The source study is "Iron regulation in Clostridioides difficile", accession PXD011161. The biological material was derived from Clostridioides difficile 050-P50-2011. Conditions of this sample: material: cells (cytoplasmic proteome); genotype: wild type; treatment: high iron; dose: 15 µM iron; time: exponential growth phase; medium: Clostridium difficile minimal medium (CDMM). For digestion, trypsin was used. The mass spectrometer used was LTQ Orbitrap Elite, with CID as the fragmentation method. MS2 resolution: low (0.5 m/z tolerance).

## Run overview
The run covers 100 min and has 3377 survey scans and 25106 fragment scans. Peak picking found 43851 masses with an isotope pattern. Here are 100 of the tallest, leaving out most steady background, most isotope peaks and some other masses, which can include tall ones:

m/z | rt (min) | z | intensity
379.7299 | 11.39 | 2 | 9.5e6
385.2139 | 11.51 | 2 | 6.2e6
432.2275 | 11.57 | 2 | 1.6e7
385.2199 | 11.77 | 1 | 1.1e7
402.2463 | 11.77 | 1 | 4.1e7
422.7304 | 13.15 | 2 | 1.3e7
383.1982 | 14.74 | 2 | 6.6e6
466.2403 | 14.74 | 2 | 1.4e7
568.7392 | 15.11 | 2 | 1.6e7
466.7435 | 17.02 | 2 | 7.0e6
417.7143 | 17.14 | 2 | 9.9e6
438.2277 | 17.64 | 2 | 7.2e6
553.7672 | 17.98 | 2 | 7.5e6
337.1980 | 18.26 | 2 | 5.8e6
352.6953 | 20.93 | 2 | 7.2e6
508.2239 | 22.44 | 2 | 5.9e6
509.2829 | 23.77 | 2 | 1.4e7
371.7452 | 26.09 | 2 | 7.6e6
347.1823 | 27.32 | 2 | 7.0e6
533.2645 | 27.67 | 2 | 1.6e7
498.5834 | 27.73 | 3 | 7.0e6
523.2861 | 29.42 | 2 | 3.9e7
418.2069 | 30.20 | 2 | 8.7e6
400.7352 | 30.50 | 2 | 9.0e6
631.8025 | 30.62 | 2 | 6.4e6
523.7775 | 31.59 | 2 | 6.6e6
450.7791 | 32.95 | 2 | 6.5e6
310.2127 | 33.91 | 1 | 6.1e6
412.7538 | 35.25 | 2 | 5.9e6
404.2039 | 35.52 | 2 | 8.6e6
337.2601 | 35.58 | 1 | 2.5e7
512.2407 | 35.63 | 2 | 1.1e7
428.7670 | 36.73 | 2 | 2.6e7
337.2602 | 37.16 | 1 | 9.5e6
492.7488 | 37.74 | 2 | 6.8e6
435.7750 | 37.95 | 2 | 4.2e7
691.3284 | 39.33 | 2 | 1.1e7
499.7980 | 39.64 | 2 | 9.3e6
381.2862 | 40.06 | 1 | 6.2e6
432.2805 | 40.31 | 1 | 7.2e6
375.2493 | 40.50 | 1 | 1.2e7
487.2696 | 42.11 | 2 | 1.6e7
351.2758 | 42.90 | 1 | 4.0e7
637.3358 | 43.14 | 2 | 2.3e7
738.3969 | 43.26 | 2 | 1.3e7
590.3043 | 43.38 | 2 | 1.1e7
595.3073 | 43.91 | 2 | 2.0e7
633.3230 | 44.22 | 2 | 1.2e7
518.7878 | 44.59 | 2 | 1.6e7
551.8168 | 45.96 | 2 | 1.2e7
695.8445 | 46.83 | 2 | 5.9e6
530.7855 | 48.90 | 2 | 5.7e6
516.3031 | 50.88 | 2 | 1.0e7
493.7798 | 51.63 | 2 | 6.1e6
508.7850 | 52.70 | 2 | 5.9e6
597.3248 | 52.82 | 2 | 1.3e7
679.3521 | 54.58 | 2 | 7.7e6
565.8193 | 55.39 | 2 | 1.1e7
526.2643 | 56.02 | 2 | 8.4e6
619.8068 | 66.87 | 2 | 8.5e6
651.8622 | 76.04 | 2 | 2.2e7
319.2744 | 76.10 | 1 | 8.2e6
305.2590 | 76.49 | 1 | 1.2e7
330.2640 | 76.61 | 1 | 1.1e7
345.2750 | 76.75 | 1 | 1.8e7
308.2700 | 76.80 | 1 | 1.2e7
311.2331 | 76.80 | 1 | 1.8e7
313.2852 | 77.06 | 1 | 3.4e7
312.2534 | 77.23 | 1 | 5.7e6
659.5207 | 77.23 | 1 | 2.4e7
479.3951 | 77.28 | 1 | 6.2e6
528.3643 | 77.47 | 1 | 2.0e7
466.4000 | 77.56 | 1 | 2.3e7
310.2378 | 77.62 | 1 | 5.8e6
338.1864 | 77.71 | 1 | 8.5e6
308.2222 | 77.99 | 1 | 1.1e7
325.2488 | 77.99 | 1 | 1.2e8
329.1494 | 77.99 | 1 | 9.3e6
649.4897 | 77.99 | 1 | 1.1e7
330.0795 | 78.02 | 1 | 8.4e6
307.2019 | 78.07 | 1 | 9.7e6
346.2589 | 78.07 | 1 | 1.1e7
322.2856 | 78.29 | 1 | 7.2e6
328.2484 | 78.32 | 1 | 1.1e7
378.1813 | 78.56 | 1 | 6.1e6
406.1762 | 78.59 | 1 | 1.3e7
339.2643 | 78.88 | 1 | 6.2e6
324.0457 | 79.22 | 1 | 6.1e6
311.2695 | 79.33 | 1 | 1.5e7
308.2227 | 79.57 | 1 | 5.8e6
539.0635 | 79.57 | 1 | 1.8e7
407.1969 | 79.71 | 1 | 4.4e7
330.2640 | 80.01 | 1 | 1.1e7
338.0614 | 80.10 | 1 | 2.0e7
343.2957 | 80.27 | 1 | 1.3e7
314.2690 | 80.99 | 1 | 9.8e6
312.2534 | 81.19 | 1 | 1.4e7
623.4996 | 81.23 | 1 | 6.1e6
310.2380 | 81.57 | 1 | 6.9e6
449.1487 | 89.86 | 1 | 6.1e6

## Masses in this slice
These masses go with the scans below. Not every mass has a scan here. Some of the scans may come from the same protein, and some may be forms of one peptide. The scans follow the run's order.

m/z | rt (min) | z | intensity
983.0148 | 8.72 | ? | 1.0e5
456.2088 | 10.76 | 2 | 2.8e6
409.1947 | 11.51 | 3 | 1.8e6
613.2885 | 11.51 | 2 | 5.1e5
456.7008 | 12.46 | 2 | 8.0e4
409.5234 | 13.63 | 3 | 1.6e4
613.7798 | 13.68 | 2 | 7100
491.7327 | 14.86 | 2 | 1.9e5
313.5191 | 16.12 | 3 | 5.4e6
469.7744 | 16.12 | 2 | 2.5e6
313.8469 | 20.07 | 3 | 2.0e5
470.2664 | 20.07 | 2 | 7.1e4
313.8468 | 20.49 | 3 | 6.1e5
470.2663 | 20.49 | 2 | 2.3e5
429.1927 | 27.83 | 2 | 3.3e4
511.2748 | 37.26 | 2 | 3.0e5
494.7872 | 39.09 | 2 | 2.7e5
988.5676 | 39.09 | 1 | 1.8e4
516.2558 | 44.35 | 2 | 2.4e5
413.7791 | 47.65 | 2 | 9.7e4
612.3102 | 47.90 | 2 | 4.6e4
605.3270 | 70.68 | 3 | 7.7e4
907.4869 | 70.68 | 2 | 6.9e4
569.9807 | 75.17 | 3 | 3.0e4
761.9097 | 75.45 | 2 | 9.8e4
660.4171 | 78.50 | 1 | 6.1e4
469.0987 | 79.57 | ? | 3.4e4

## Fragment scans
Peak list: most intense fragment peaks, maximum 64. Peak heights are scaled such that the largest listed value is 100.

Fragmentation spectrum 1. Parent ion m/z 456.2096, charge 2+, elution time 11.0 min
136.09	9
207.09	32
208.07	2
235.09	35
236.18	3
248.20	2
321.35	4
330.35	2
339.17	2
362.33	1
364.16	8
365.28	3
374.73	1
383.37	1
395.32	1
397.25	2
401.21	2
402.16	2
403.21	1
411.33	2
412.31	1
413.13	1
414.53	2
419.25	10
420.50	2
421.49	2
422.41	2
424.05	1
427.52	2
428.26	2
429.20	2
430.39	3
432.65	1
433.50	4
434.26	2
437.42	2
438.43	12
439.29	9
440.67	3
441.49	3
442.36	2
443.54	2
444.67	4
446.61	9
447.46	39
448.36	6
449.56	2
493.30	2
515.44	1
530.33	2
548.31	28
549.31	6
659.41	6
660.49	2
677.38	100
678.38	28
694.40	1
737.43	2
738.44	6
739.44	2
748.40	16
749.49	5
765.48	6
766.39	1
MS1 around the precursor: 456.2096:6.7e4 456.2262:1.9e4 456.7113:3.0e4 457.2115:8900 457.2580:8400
Putative IDs:
- YAEEGNTK - almost certain, 99%
Source protein: PTS system mannose/fructose/sorbose transporter subunit IIC (agaC, A0AAX3H3R3)
Fragment assignments: 419.25 -> y4, 548.31 -> y5, 677.38 -> y6, 748.40 -> y7, 235.09 -> b2, 364.16 -> b3, 765.48 -> b7, 401.21 -> y4-H2O, 530.33 -> y5-H2O, 659.41 -> y6-H2O, 207.09 -> a2, 737.43 -> a7, 447.46 -> precursor-H2O 2+, 365.28 -> b3 isotope, 549.31 -> y5 isotope, 660.49 -> y6-H2O isotope, 678.38 -> y6 isotope, 749.49 -> y7 isotope, 766.39 -> b7 isotope

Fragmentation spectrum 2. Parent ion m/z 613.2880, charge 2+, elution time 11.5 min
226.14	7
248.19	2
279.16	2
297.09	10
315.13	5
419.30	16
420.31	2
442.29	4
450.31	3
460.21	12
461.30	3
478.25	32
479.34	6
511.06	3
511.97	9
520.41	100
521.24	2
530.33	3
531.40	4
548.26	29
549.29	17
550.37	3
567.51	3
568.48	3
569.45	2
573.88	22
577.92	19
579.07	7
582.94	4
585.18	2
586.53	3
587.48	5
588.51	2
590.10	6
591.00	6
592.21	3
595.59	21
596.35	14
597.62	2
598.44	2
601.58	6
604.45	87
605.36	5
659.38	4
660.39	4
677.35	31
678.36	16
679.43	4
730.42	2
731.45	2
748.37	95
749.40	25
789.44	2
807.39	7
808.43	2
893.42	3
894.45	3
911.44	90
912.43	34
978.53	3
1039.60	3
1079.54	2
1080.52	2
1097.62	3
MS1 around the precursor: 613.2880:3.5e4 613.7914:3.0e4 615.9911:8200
Relative to scan 1, the neutral mass is about 314.16 Da heavier. The peaks in common include that scan's y4, y5, y6 and y7. Shifted by that mass: that scan's b3 to 678.36 (b6 here), b7 to 1079.54 (b10 here).
Putative IDs:
- ADKYAEEGNTK - almost certain, 99%
Source protein: PTS system mannose/fructose/sorbose transporter subunit IIC (agaC, A0AAX3H3R3)
Fragment assignments: 248.19 -> y2, 419.30 -> y4, 548.26 -> y5, 677.35 -> y6, 748.37 -> y7, 911.44 -> y8, 1039.60 -> y9, 520.41 -> y9 2+, 577.92 -> y10 2+, 315.13 -> b3, 478.25 -> b4, 678.36 -> b6, 807.39 -> b7, 978.53 -> b9, 1079.54 -> b10, 530.33 -> y5-H2O, 659.38 -> y6-H2O, 730.42 -> y7-H2O, 893.42 -> y8-H2O, 297.09 -> b3-H2O, 460.21 -> b4-H2O, 789.44 -> b7-H2O, 450.31 -> a4, 604.45 -> precursor-H2O 2+, 420.31 -> y4 isotope, 479.34 -> b4 isotope, 679.43 -> b6 isotope, 749.40 -> y7 isotope, 808.43 -> b7 isotope, 912.43 -> y8 isotope

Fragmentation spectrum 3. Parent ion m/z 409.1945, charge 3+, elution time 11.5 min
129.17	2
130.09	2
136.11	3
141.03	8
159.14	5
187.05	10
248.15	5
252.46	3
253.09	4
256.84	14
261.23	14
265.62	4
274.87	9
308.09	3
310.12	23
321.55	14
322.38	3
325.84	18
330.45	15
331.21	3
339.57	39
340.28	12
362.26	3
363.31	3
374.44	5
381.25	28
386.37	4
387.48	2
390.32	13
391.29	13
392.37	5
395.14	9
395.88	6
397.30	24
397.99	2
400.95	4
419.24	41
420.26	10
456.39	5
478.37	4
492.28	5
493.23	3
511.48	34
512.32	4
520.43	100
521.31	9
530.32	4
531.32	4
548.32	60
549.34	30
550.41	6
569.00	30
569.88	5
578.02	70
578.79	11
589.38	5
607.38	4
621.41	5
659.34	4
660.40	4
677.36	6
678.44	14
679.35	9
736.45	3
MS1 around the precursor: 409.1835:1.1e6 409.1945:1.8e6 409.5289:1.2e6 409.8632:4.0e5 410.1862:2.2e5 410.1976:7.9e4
The same neutral mass as scan 2, at another charge and at about the same time. Shared peaks include that scan's b4, b6, y2, y4, y5, y6, y9 2+ and y10 2+.
Putative IDs:
- ADKYAEEGNTK - almost certain, 99%
Source protein: PTS system mannose/fructose/sorbose transporter subunit IIC (agaC, A0AAX3H3R3)
Fragment assignments: 248.15 -> y2, 362.26 -> y3, 419.24 -> y4, 548.32 -> y5, 274.87 -> y5 2+, 677.36 -> y6, 456.39 -> y8 2+, 520.43 -> y9 2+, 578.02 -> y10 2+, 187.05 -> b2, 478.37 -> b4, 678.44 -> b6, 129.17 -> y1-H2O, 530.32 -> y5-H2O, 511.48 -> y9-H2O 2+, 569.00 -> y10-H2O 2+, 159.14 -> a2, 339.57 -> b6 2+ or y6 2+, 136.11 -> imm(Y), 420.26 -> y4 isotope

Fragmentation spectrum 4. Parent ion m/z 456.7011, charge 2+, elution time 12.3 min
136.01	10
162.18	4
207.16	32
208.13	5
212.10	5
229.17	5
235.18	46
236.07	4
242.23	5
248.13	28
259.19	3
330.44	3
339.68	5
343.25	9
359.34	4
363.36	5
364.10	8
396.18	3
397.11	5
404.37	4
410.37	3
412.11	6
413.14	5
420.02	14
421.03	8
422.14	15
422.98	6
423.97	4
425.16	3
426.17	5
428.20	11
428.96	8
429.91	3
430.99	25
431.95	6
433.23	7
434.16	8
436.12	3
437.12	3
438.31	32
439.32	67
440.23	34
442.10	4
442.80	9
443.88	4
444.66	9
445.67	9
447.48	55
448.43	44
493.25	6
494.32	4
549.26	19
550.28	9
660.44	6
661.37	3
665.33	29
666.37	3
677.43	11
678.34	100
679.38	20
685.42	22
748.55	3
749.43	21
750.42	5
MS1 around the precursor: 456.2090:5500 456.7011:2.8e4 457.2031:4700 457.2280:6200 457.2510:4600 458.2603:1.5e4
Putative IDs:
- YAEEGN[Deamidated]TK - almost certain, 99%
Source protein: PTS system mannose/fructose/sorbose transporter subunit IIC (agaC, A0AAX3H3R3)
Fragment assignments: 248.13 -> y2, 363.36 -> y3, 549.26 -> y5, 678.34 -> y6, 749.43 -> y7, 235.18 -> b2, 364.10 -> b3, 493.25 -> b4, 550.28 -> b5, 665.33 -> b6, 207.16 -> a2, 447.48 -> precursor-H2O 2+, 666.37 -> b6 isotope, 679.38 -> y6 isotope, 750.42 -> y7 isotope

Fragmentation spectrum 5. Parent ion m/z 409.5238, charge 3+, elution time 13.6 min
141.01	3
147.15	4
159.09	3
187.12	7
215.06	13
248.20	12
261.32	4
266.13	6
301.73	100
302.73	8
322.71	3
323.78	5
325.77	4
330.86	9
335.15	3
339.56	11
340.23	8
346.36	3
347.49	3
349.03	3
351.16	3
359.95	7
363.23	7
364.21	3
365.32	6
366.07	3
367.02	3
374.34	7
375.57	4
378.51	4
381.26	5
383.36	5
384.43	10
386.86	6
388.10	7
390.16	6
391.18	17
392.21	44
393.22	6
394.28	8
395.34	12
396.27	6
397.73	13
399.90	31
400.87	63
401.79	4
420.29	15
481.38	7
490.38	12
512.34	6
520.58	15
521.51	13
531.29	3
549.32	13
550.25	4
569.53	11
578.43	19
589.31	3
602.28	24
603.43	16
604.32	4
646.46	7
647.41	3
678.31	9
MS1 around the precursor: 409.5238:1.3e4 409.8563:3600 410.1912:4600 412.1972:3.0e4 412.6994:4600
Against scan 3, this peptide measures about 0.99 Da heavier. Recurring here: that scan's b2, y2 and y10 2+.
Putative IDs:
- ADKYAEEGN[Deamidated]TK - almost certain, 99%
Source protein: PTS system mannose/fructose/sorbose transporter subunit IIC (agaC, A0AAX3H3R3)
Fragment assignments: 147.15 -> y1, 248.20 -> y2, 363.23 -> y3, 420.29 -> y4, 578.43 -> y10 2+, 187.12 -> b2, 490.38 -> b9 2+, 569.53 -> y10-H2O 2+, 395.34 -> b7-H2O 2+, 159.09 -> a2, 330.86 -> b6-H2O 2+ or y6-H2O 2+, 339.56 -> y6 2+ or b6 2+, 549.32 -> y5 or b5, 678.31 -> y6 or b6

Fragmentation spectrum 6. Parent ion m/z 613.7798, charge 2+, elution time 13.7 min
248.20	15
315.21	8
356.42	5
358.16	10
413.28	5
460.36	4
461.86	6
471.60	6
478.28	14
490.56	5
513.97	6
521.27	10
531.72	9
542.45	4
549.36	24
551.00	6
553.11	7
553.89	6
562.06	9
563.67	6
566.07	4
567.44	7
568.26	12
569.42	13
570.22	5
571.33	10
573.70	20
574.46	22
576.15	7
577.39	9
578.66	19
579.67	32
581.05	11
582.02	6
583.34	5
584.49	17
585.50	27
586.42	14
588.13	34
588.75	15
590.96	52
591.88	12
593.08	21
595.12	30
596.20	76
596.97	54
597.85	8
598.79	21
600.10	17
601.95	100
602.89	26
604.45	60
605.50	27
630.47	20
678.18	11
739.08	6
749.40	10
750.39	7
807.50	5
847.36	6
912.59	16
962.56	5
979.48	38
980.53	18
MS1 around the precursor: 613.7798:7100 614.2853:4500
Compared with scan 2, this peptide measures about 0.98 Da heavier. The peaks in common include scan 2's b3, b4, b7 and y2.
Putative IDs:
- ADKYAEEGN[Deamidated]TK - almost certain, 99%
Source protein: PTS system mannose/fructose/sorbose transporter subunit IIC (agaC, A0AAX3H3R3)
Fragment assignments: 248.20 -> y2, 749.40 -> y7, 912.59 -> y8, 315.21 -> b3, 478.28 -> b4, 807.50 -> b7, 979.48 -> b9, 460.36 -> b4-H2O, 847.36 -> b8-NH3, 962.56 -> b9-NH3, 549.36 -> y5 or b5, 604.45 -> precursor-H2O 2+, 980.53 -> b9 isotope

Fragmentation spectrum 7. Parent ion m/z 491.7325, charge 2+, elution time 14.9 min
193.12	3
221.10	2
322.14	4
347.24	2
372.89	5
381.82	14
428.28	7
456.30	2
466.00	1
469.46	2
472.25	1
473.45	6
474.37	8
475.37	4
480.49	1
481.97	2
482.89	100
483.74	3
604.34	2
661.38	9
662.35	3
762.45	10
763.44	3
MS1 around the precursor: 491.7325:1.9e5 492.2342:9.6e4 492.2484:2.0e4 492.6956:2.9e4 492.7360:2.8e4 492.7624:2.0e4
Putative IDs:
- GYTGEQTAR - almost certain, 99%
Source protein: Metal-dependent peptidase (KRM00_003085, A0A170Y0P9)
Fragment assignments: 347.24 -> y3, 661.38 -> y6, 762.45 -> y7, 381.82 -> y7 2+, 221.10 -> b2, 322.14 -> b3, 372.89 -> y7-H2O 2+, 193.12 -> a2, 482.89 -> precursor-H2O 2+, 662.35 -> y6 isotope, 763.44 -> y7 isotope

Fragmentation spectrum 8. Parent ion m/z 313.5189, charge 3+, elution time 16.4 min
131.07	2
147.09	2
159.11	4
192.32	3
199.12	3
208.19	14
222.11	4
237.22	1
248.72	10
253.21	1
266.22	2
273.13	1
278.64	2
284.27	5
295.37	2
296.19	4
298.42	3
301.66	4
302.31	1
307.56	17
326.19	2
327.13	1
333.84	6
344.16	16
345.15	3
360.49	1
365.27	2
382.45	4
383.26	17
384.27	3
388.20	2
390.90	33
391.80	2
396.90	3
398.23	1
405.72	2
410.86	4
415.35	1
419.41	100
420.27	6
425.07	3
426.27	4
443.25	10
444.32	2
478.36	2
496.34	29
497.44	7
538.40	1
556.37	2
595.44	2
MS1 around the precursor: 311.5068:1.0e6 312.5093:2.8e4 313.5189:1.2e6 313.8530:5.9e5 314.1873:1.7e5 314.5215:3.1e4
Putative IDs:
- TGNAVLVHK - almost certain, 99%
Source protein: PTS system mannose/fructose/sorbose transporter subunit IIC (agaC, A0AAX3H3R3)
Fragment assignments: 284.27 -> y2, 383.26 -> y3, 496.34 -> y4, 248.72 -> y4 2+, 595.44 -> y5, 298.42 -> y5 2+, 333.84 -> y6 2+, 390.90 -> y7 2+, 419.41 -> y8 2+, 159.11 -> b2, 344.16 -> b4, 443.25 -> b5, 222.11 -> b5 2+, 556.37 -> b6, 396.90 -> b8 2+, 365.27 -> y3-H2O, 326.19 -> b4-H2O, 426.27 -> b5-NH3, 131.07 -> a2, 307.56 -> precursor-H2O 3+, 384.27 -> y3 isotope, 444.32 -> b5 isotope, 497.44 -> y4 isotope

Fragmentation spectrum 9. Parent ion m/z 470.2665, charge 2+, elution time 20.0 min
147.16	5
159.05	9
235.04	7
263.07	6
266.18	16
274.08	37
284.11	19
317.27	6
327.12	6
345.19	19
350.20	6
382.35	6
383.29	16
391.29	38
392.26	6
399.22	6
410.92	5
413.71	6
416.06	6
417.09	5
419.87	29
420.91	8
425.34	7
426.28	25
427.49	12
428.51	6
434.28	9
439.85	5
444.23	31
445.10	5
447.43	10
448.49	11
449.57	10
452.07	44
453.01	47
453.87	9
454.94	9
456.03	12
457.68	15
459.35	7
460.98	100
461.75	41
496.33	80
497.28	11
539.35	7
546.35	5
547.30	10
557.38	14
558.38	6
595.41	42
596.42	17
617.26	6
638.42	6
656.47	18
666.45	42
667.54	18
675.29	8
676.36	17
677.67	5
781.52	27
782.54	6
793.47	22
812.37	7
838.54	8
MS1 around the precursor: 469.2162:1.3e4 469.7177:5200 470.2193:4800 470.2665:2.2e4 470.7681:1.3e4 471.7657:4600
Compared with scan 8, this peptide measures about 0.98 Da heavier. The peaks in common include scan 8's b2, y2, y3, y4, y5, y7 2+ and y8 2+.
Putative IDs:
- TGN[Deamidated]AVLVHK - almost certain, 99%
Source protein: PTS system mannose/fructose/sorbose transporter subunit IIC (agaC, A0AAX3H3R3)
Fragment assignments: 147.16 -> y1, 284.11 -> y2, 383.29 -> y3, 496.33 -> y4, 595.41 -> y5, 666.45 -> y6, 781.52 -> y7, 391.29 -> y7 2+, 838.54 -> y8, 419.87 -> y8 2+, 159.05 -> b2, 274.08 -> b3, 345.19 -> b4, 444.23 -> b5, 557.38 -> b6, 656.47 -> b7, 793.47 -> b8, 266.18 -> y2-H2O, 327.12 -> b4-H2O, 426.28 -> b5-H2O, 539.35 -> b6-H2O, 638.42 -> b7-H2O, 317.27 -> a4, 460.98 -> precursor-H2O 2+, 445.10 -> b5 isotope, 497.28 -> y4 isotope, 558.38 -> b6 isotope, 596.42 -> y5 isotope, 667.54 -> y6 isotope, 782.54 -> y7 isotope

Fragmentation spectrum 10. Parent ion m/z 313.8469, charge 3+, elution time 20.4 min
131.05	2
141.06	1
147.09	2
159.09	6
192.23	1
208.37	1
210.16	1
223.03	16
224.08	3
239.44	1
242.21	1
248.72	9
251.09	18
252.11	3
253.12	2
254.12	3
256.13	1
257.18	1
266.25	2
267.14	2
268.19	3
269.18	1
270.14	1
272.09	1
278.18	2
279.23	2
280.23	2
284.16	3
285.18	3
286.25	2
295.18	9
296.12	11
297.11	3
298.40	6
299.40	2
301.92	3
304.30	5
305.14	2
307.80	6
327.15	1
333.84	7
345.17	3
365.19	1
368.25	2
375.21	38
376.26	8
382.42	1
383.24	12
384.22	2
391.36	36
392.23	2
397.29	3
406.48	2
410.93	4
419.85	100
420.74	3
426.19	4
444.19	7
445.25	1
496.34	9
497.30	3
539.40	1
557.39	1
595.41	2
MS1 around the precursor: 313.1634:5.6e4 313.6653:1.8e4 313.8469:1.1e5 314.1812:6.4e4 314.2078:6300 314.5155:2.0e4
Same neutral mass as scan 9, in a different charge state and at about the same time. Shared peaks include scan 9's b2, b4, b5, y2, y3, y4, y7 2+ and y8 2+.
Putative IDs:
- TGN[Deamidated]AVLVHK - almost certain, 99%
Source protein: PTS system mannose/fructose/sorbose transporter subunit IIC (agaC, A0AAX3H3R3)
Fragment assignments: 284.16 -> y2, 383.24 -> y3, 496.34 -> y4, 248.72 -> y4 2+, 298.40 -> y5 2+, 333.84 -> y6 2+, 391.36 -> y7 2+, 419.85 -> y8 2+, 159.09 -> b2, 345.17 -> b4, 444.19 -> b5, 397.29 -> b8 2+, 267.14 -> y2-NH3, 426.19 -> b5-H2O, 223.03 -> y6 3+ or b5 2+, 384.22 -> y3 isotope, 445.25 -> b5 isotope, 497.30 -> y4 isotope

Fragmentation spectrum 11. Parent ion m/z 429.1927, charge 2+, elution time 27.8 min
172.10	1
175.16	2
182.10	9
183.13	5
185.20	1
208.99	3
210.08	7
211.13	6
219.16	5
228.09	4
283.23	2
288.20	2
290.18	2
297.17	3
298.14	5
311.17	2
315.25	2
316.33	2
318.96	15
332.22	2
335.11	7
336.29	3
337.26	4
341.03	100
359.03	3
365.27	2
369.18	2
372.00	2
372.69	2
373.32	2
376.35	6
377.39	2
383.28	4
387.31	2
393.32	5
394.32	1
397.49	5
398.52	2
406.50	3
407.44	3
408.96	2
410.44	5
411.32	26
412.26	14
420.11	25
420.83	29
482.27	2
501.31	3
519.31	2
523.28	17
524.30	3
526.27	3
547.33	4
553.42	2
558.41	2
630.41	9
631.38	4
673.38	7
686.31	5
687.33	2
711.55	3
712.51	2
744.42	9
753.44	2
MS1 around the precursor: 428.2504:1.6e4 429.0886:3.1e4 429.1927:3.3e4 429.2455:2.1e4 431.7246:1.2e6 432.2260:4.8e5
Putative IDs:
- NGYFGGDK - almost certain, 99%
Source protein: Probable lipid II flippase MurJ (murJ_2, A0AB74R5B1)
Fragment assignments: 318.96 -> y3, 523.28 -> y5, 686.31 -> y6, 335.11 -> b3, 420.11 -> precursor-H2O 2+, 524.30 -> y5 isotope, 687.33 -> y6 isotope

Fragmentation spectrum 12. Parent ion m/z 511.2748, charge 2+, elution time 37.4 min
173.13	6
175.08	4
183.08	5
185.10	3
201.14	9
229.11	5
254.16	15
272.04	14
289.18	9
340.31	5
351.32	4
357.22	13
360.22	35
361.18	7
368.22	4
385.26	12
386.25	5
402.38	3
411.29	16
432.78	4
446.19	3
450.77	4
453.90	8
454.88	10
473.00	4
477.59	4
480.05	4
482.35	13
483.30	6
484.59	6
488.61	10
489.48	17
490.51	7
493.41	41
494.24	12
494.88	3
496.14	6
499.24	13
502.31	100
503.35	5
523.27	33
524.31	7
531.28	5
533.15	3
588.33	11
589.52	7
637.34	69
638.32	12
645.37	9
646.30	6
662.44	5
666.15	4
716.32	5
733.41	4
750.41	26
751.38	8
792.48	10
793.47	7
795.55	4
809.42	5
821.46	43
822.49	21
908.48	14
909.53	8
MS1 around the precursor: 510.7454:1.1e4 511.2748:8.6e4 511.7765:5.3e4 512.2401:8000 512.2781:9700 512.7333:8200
Putative IDs:
- LSALNYANR - almost certain, 99%
Source protein: Probable lipid II flippase MurJ (murJ_2, A0AB74R5B1)
Fragment assignments: 175.08 -> y1, 289.18 -> y2, 360.22 -> y3, 523.27 -> y4, 637.34 -> y5, 750.41 -> y6, 821.46 -> y7, 411.29 -> y7 2+, 908.48 -> y8, 454.88 -> y8 2+, 201.14 -> b2, 272.04 -> b3, 385.26 -> b4, 499.24 -> b5, 662.44 -> b6, 183.08 -> b2-H2O, 254.16 -> b3-H2O, 482.35 -> b5-NH3, 645.37 -> b6-NH3, 716.32 -> b7-NH3, 173.13 -> a2, 502.31 -> precursor-H2O 2+, 361.18 -> y3 isotope, 524.31 -> y4 isotope, 638.32 -> y5 isotope, 751.38 -> y6 isotope, 822.49 -> y7 isotope, 909.53 -> y8 isotope

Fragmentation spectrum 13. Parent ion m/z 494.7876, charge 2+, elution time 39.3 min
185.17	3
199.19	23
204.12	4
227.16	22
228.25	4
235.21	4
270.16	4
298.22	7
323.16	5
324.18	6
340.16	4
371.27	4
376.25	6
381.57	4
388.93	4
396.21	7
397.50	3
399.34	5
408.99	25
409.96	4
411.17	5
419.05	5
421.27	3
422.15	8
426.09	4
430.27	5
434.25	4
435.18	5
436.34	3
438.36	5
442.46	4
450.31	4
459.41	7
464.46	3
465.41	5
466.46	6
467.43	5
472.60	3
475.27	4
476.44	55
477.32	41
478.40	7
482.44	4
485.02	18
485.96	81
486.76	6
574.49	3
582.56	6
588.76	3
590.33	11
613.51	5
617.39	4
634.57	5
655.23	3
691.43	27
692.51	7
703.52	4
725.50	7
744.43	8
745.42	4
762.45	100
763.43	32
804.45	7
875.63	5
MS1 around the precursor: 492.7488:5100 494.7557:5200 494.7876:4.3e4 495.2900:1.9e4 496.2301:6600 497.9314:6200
Putative IDs:
- LLATTLGDGK - almost certain, 99%
Source protein: Probable lipid II flippase MurJ (murJ_2, A0AB74R5B1)
Fragment assignments: 204.12 -> y2, 376.25 -> y4, 590.33 -> y6, 691.43 -> y7, 762.45 -> y8, 227.16 -> b2, 298.22 -> b3, 399.34 -> b4, 613.51 -> b6, 744.43 -> y8-H2O, 199.19 -> a2, 270.16 -> a3, 371.27 -> a4, 485.96 -> precursor-H2O 2+, 692.51 -> y7 isotope, 763.43 -> y8 isotope

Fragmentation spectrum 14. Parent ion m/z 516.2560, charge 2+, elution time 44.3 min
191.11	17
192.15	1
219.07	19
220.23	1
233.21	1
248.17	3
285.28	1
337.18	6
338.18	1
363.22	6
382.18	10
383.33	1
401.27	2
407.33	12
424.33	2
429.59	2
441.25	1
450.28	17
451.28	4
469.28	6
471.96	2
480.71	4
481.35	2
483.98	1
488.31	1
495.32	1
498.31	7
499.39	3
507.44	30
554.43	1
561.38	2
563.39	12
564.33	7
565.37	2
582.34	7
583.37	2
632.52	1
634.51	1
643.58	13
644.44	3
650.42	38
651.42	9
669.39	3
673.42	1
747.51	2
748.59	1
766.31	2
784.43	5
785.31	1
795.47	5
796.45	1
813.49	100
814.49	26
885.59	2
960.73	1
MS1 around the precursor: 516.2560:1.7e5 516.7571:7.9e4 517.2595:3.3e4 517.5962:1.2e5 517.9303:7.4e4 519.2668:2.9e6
Putative IDs:
- AFYSLSDTK - almost certain, 99%
Source protein: Probable lipid II flippase MurJ (murJ_2, A0AB74R5B1)
Fragment assignments: 248.17 -> y2, 363.22 -> y3, 450.28 -> y4, 563.39 -> y5, 650.42 -> y6, 813.49 -> y7, 407.33 -> y7 2+, 480.71 -> y8 2+, 219.07 -> b2, 382.18 -> b3, 469.28 -> b4, 582.34 -> b5, 669.39 -> b6, 784.43 -> b7, 885.59 -> b8, 795.47 -> y7-H2O, 191.11 -> a2, 507.44 -> precursor-H2O 2+, 383.33 -> b3 isotope, 583.37 -> b5 isotope, 785.31 -> b7 isotope, 814.49 -> y7 isotope

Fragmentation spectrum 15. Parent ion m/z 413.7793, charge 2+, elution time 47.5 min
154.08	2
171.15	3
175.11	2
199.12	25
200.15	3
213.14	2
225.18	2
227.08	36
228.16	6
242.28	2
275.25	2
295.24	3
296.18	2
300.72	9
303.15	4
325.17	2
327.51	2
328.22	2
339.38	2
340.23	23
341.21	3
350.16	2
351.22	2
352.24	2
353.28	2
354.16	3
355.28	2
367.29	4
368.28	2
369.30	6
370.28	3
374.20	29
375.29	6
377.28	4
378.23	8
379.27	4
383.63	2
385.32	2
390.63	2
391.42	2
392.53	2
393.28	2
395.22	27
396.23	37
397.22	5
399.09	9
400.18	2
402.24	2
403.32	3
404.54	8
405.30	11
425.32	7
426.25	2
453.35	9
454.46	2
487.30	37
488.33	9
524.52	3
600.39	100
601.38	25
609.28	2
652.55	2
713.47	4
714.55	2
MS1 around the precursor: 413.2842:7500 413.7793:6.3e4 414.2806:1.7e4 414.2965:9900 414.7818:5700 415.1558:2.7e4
Putative IDs:
- LLLIAQR - almost certain, 99%
Source protein: Metal-dependent peptidase (KRM00_003085, A0A170Y0P9)
Fragment assignments: 175.11 -> y1, 303.15 -> y2, 374.20 -> y3, 487.30 -> y4, 600.39 -> y5, 300.72 -> y5 2+, 713.47 -> y6, 227.08 -> b2, 340.23 -> b3, 453.35 -> b4, 524.52 -> b5, 199.12 -> a2, 425.32 -> a4, 404.54 -> precursor-H2O 2+, 375.29 -> y3 isotope, 454.46 -> b4 isotope, 488.33 -> y4 isotope, 601.38 -> y5 isotope, 714.55 -> y6 isotope

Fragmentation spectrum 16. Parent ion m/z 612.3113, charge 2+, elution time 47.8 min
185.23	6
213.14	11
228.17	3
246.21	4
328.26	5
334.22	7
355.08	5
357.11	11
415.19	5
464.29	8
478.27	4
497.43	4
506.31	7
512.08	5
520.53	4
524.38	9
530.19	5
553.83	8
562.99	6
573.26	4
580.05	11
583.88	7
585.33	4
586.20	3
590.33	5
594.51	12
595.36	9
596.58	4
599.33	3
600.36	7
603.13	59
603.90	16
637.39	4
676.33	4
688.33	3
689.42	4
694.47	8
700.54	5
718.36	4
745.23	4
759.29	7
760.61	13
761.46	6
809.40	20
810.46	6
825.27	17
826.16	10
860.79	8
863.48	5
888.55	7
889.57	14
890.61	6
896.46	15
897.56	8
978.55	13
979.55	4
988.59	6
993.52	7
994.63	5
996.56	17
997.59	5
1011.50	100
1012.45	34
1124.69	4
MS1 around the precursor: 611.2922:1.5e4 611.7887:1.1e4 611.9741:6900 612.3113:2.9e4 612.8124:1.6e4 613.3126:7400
Putative IDs:
- VLDSN[Deamidated]GLYDVK - almost certain, 99%
Source protein: Metal-dependent peptidase (KRM00_003085, A0A170Y0P9)
Fragment assignments: 246.21 -> y2, 524.38 -> y4, 637.39 -> y5, 694.47 -> y6, 809.40 -> y7, 896.46 -> y8, 1011.50 -> y9, 1124.69 -> y10, 562.99 -> y10 2+, 213.14 -> b2, 328.26 -> b3, 415.19 -> b4, 530.19 -> b5, 700.54 -> b7, 863.48 -> b8, 978.55 -> b9, 228.17 -> y2-H2O, 676.33 -> y6-H2O, 993.52 -> y9-H2O, 185.23 -> a2, 603.13 -> precursor-H2O 2+, 810.46 -> y7 isotope, 897.56 -> y8 isotope, 979.55 -> b9 isotope, 994.63 -> y9-H2O isotope, 1012.45 -> y9 isotope

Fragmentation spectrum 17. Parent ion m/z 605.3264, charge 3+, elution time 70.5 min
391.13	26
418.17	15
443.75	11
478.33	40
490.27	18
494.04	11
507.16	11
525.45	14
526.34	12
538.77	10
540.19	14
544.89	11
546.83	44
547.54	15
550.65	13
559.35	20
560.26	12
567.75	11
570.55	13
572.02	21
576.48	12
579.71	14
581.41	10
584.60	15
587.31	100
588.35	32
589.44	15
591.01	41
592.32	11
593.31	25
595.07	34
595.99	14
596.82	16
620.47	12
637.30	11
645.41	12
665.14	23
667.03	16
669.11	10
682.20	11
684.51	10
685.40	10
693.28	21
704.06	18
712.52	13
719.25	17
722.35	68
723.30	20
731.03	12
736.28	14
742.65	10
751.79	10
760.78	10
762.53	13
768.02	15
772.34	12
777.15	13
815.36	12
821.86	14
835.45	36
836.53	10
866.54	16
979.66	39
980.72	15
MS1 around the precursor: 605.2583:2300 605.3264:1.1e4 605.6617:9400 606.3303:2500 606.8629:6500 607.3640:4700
Putative IDs:
- AIVQLGNLGIIDESESR - almost certain, 99%
Source protein: Metal-dependent peptidase (KRM00_003085, A0A170Y0P9)
Fragment assignments: 478.33 -> y4, 722.35 -> y6, 835.45 -> y7, 645.41 -> y12 2+, 525.45 -> b5, 866.54 -> b9, 979.66 -> b10, 546.83 -> b11 2+, 669.11 -> b13 2+, 712.52 -> b14 2+, 777.15 -> b15 2+, 723.30 -> y6 isotope, 836.53 -> y7 isotope, 980.72 -> b10 isotope

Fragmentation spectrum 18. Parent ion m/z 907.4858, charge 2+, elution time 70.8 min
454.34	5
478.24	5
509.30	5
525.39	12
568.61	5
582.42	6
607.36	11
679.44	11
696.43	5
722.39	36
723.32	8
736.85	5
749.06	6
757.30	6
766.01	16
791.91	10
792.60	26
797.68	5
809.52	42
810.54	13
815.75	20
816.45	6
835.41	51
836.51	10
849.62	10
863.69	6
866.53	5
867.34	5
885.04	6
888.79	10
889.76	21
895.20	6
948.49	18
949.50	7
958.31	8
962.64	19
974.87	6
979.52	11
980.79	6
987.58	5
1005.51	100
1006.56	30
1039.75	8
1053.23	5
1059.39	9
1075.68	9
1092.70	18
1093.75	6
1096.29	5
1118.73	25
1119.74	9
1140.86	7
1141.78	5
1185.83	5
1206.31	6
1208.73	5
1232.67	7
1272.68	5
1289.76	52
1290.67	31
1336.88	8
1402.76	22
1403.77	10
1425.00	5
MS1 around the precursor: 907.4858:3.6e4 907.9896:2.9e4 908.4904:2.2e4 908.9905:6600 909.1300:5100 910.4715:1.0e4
The same neutral mass as scan 17, in a different charge state and at about the same time. Shared peaks include that scan's b5, b9, b10, y4, y6 and y7.
Putative IDs:
- AIVQLGNLGIIDESESR - almost certain, 99%
Source protein: Metal-dependent peptidase (KRM00_003085, A0A170Y0P9)
Fragment assignments: 478.24 -> y4, 607.36 -> y5, 722.39 -> y6, 835.41 -> y7, 948.49 -> y8, 1005.51 -> y9, 1118.73 -> y10, 1232.67 -> y11, 1289.76 -> y12, 1402.76 -> y13, 766.01 -> y14 2+, 815.75 -> y15 2+, 525.39 -> b5, 582.42 -> b6, 696.43 -> b7, 809.52 -> b8, 866.53 -> b9, 979.52 -> b10, 1092.70 -> b11, 1336.88 -> b13, 987.58 -> y9-H2O, 1272.68 -> y12-NH3, 679.44 -> b7-NH3, 849.62 -> b9-NH3, 962.64 -> b10-NH3, 1075.68 -> b11-NH3, 723.32 -> y6 isotope, 810.54 -> b8 isotope, 836.51 -> y7 isotope, 949.50 -> y8 isotope, 1006.56 -> y9 isotope, 1093.75 -> b11 isotope, 1119.74 -> y10 isotope, 1290.67 -> y12 isotope, 1403.77 -> y13 isotope

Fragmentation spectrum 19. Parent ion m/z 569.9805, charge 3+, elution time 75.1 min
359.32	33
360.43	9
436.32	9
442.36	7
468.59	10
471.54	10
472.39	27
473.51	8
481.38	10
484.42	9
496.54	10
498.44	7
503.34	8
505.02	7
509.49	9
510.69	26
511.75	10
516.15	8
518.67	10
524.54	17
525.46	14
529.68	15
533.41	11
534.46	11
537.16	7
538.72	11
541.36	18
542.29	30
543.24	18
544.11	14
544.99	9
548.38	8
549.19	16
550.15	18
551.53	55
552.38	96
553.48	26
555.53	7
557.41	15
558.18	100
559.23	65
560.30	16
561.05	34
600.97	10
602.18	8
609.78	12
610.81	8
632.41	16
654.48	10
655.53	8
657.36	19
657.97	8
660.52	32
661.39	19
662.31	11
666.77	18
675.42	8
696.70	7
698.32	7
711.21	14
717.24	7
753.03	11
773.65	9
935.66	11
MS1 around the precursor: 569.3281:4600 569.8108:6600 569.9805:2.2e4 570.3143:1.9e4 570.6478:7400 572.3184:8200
Putative IDs:
- GKFDALSTDLTSIALR - almost certain, 99%
Source protein: Probable lipid II flippase MurJ (murJ_2, A0AB74R5B1)
Fragment assignments: 359.32 -> y3, 472.39 -> y4, 660.52 -> y6, 773.65 -> y7, 632.41 -> b6, 675.42 -> b13 2+, 711.21 -> b14 2+, 541.36 -> y5-H2O, 473.51 -> y4 isotope

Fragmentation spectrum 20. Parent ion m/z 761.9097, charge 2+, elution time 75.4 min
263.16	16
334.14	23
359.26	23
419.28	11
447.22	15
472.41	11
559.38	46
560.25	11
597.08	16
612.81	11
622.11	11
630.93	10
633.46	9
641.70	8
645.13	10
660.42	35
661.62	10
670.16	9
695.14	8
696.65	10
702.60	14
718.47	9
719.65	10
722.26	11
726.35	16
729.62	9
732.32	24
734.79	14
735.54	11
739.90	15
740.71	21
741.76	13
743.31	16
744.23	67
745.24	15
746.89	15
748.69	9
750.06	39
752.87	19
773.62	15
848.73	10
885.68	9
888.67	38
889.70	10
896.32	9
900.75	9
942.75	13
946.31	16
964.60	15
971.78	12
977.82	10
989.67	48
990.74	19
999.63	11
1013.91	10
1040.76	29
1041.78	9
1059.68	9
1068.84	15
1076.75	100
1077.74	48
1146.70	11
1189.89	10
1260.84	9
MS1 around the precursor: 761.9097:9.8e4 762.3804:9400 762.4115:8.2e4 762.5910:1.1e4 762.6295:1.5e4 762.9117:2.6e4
Compared with scan 19, this peptide measures about 185.11 Da lighter. Recurring here: that scan's y3, y4, y6 and y7. Shifted by that mass: that scan's b6 to 447.22 (b4 here).
Putative IDs:
- FDALSTDLTSIALR - almost certain, 99%
Source protein: Probable lipid II flippase MurJ (murJ_2, A0AB74R5B1)
Fragment assignments: 359.26 -> y3, 472.41 -> y4, 559.38 -> y5, 660.42 -> y6, 773.62 -> y7, 888.67 -> y8, 989.67 -> y9, 1076.75 -> y10, 1260.84 -> y12, 630.93 -> y12 2+, 263.16 -> b2, 334.14 -> b3, 447.22 -> b4, 964.60 -> b9, 732.32 -> b7-H2O, 419.28 -> a4, 752.87 -> precursor-H2O 2+, 560.25 -> y5 isotope, 889.70 -> y8 isotope, 990.74 -> y9 isotope, 1077.74 -> y10 isotope

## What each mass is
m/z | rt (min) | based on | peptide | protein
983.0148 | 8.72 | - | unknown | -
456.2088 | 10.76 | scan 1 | YAEEGNTK | agaC
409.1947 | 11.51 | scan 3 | ADKYAEEGNTK | agaC
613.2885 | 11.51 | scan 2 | ADKYAEEGNTK | agaC
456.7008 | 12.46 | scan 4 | YAEEGN[Deamidated]TK | agaC
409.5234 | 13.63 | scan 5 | ADKYAEEGN[Deamidated]TK | agaC
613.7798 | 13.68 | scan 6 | ADKYAEEGN[Deamidated]TK | agaC
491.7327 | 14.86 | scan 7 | GYTGEQTAR | Metal-dependent peptidase (A0A170Y0P9)
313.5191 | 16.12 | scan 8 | TGNAVLVHK | agaC
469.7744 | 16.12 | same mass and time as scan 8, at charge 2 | TGNAVLVHK | agaC
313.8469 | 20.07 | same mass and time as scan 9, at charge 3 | TGN[Deamidated]AVLVHK | agaC
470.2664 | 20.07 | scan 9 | TGN[Deamidated]AVLVHK | agaC
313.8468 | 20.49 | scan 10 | TGN[Deamidated]AVLVHK | agaC
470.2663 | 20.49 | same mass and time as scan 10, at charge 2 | TGN[Deamidated]AVLVHK | agaC
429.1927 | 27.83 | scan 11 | NGYFGGDK | Probable lipid II flippase MurJ (A0AB74R5B1)
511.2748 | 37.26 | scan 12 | LSALNYANR | Probable lipid II flippase MurJ (A0AB74R5B1)
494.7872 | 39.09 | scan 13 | LLATTLGDGK | Probable lipid II flippase MurJ (A0AB74R5B1)
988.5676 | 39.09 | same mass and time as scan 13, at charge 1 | LLATTLGDGK | Probable lipid II flippase MurJ (A0AB74R5B1)
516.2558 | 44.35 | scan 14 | AFYSLSDTK | Probable lipid II flippase MurJ (A0AB74R5B1)
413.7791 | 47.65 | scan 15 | LLLIAQR | Metal-dependent peptidase (A0A170Y0P9)
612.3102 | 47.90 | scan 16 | VLDSN[Deamidated]GLYDVK | Metal-dependent peptidase (A0A170Y0P9)
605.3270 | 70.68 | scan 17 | AIVQLGNLGIIDESESR | Metal-dependent peptidase (A0A170Y0P9)
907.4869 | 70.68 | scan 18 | AIVQLGNLGIIDESESR | Metal-dependent peptidase (A0A170Y0P9)
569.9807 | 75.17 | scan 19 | GKFDALSTDLTSIALR | Probable lipid II flippase MurJ (A0AB74R5B1)
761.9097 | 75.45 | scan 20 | FDALSTDLTSIALR | Probable lipid II flippase MurJ (A0AB74R5B1)
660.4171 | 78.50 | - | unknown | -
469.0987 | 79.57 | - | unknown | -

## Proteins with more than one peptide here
- Scans 1, 2, 3, 4, 5, 6, 8, 9 and 10: 3 peptides of PTS system mannose/fructose/sorbose transporter subunit IIC (agaC, A0AAX3H3R3). These scans cover residues 116-135 of its 251 residues.
- Scans 7, 15, 16, 17 and 18: 4 peptides of Metal-dependent peptidase (KRM00_003085, A0A170Y0P9). These scans cover residues 47-55, 57-67, 181-197 and 224-230 of its 233 residues.
- Scans 11, 12, 13, 14, 19 and 20: 6 peptides of Probable lipid II flippase MurJ (murJ_2, A0AB74R5B1). These scans cover residues 249-267, 337-352, 370-378 and 430-437 of its 519 residues.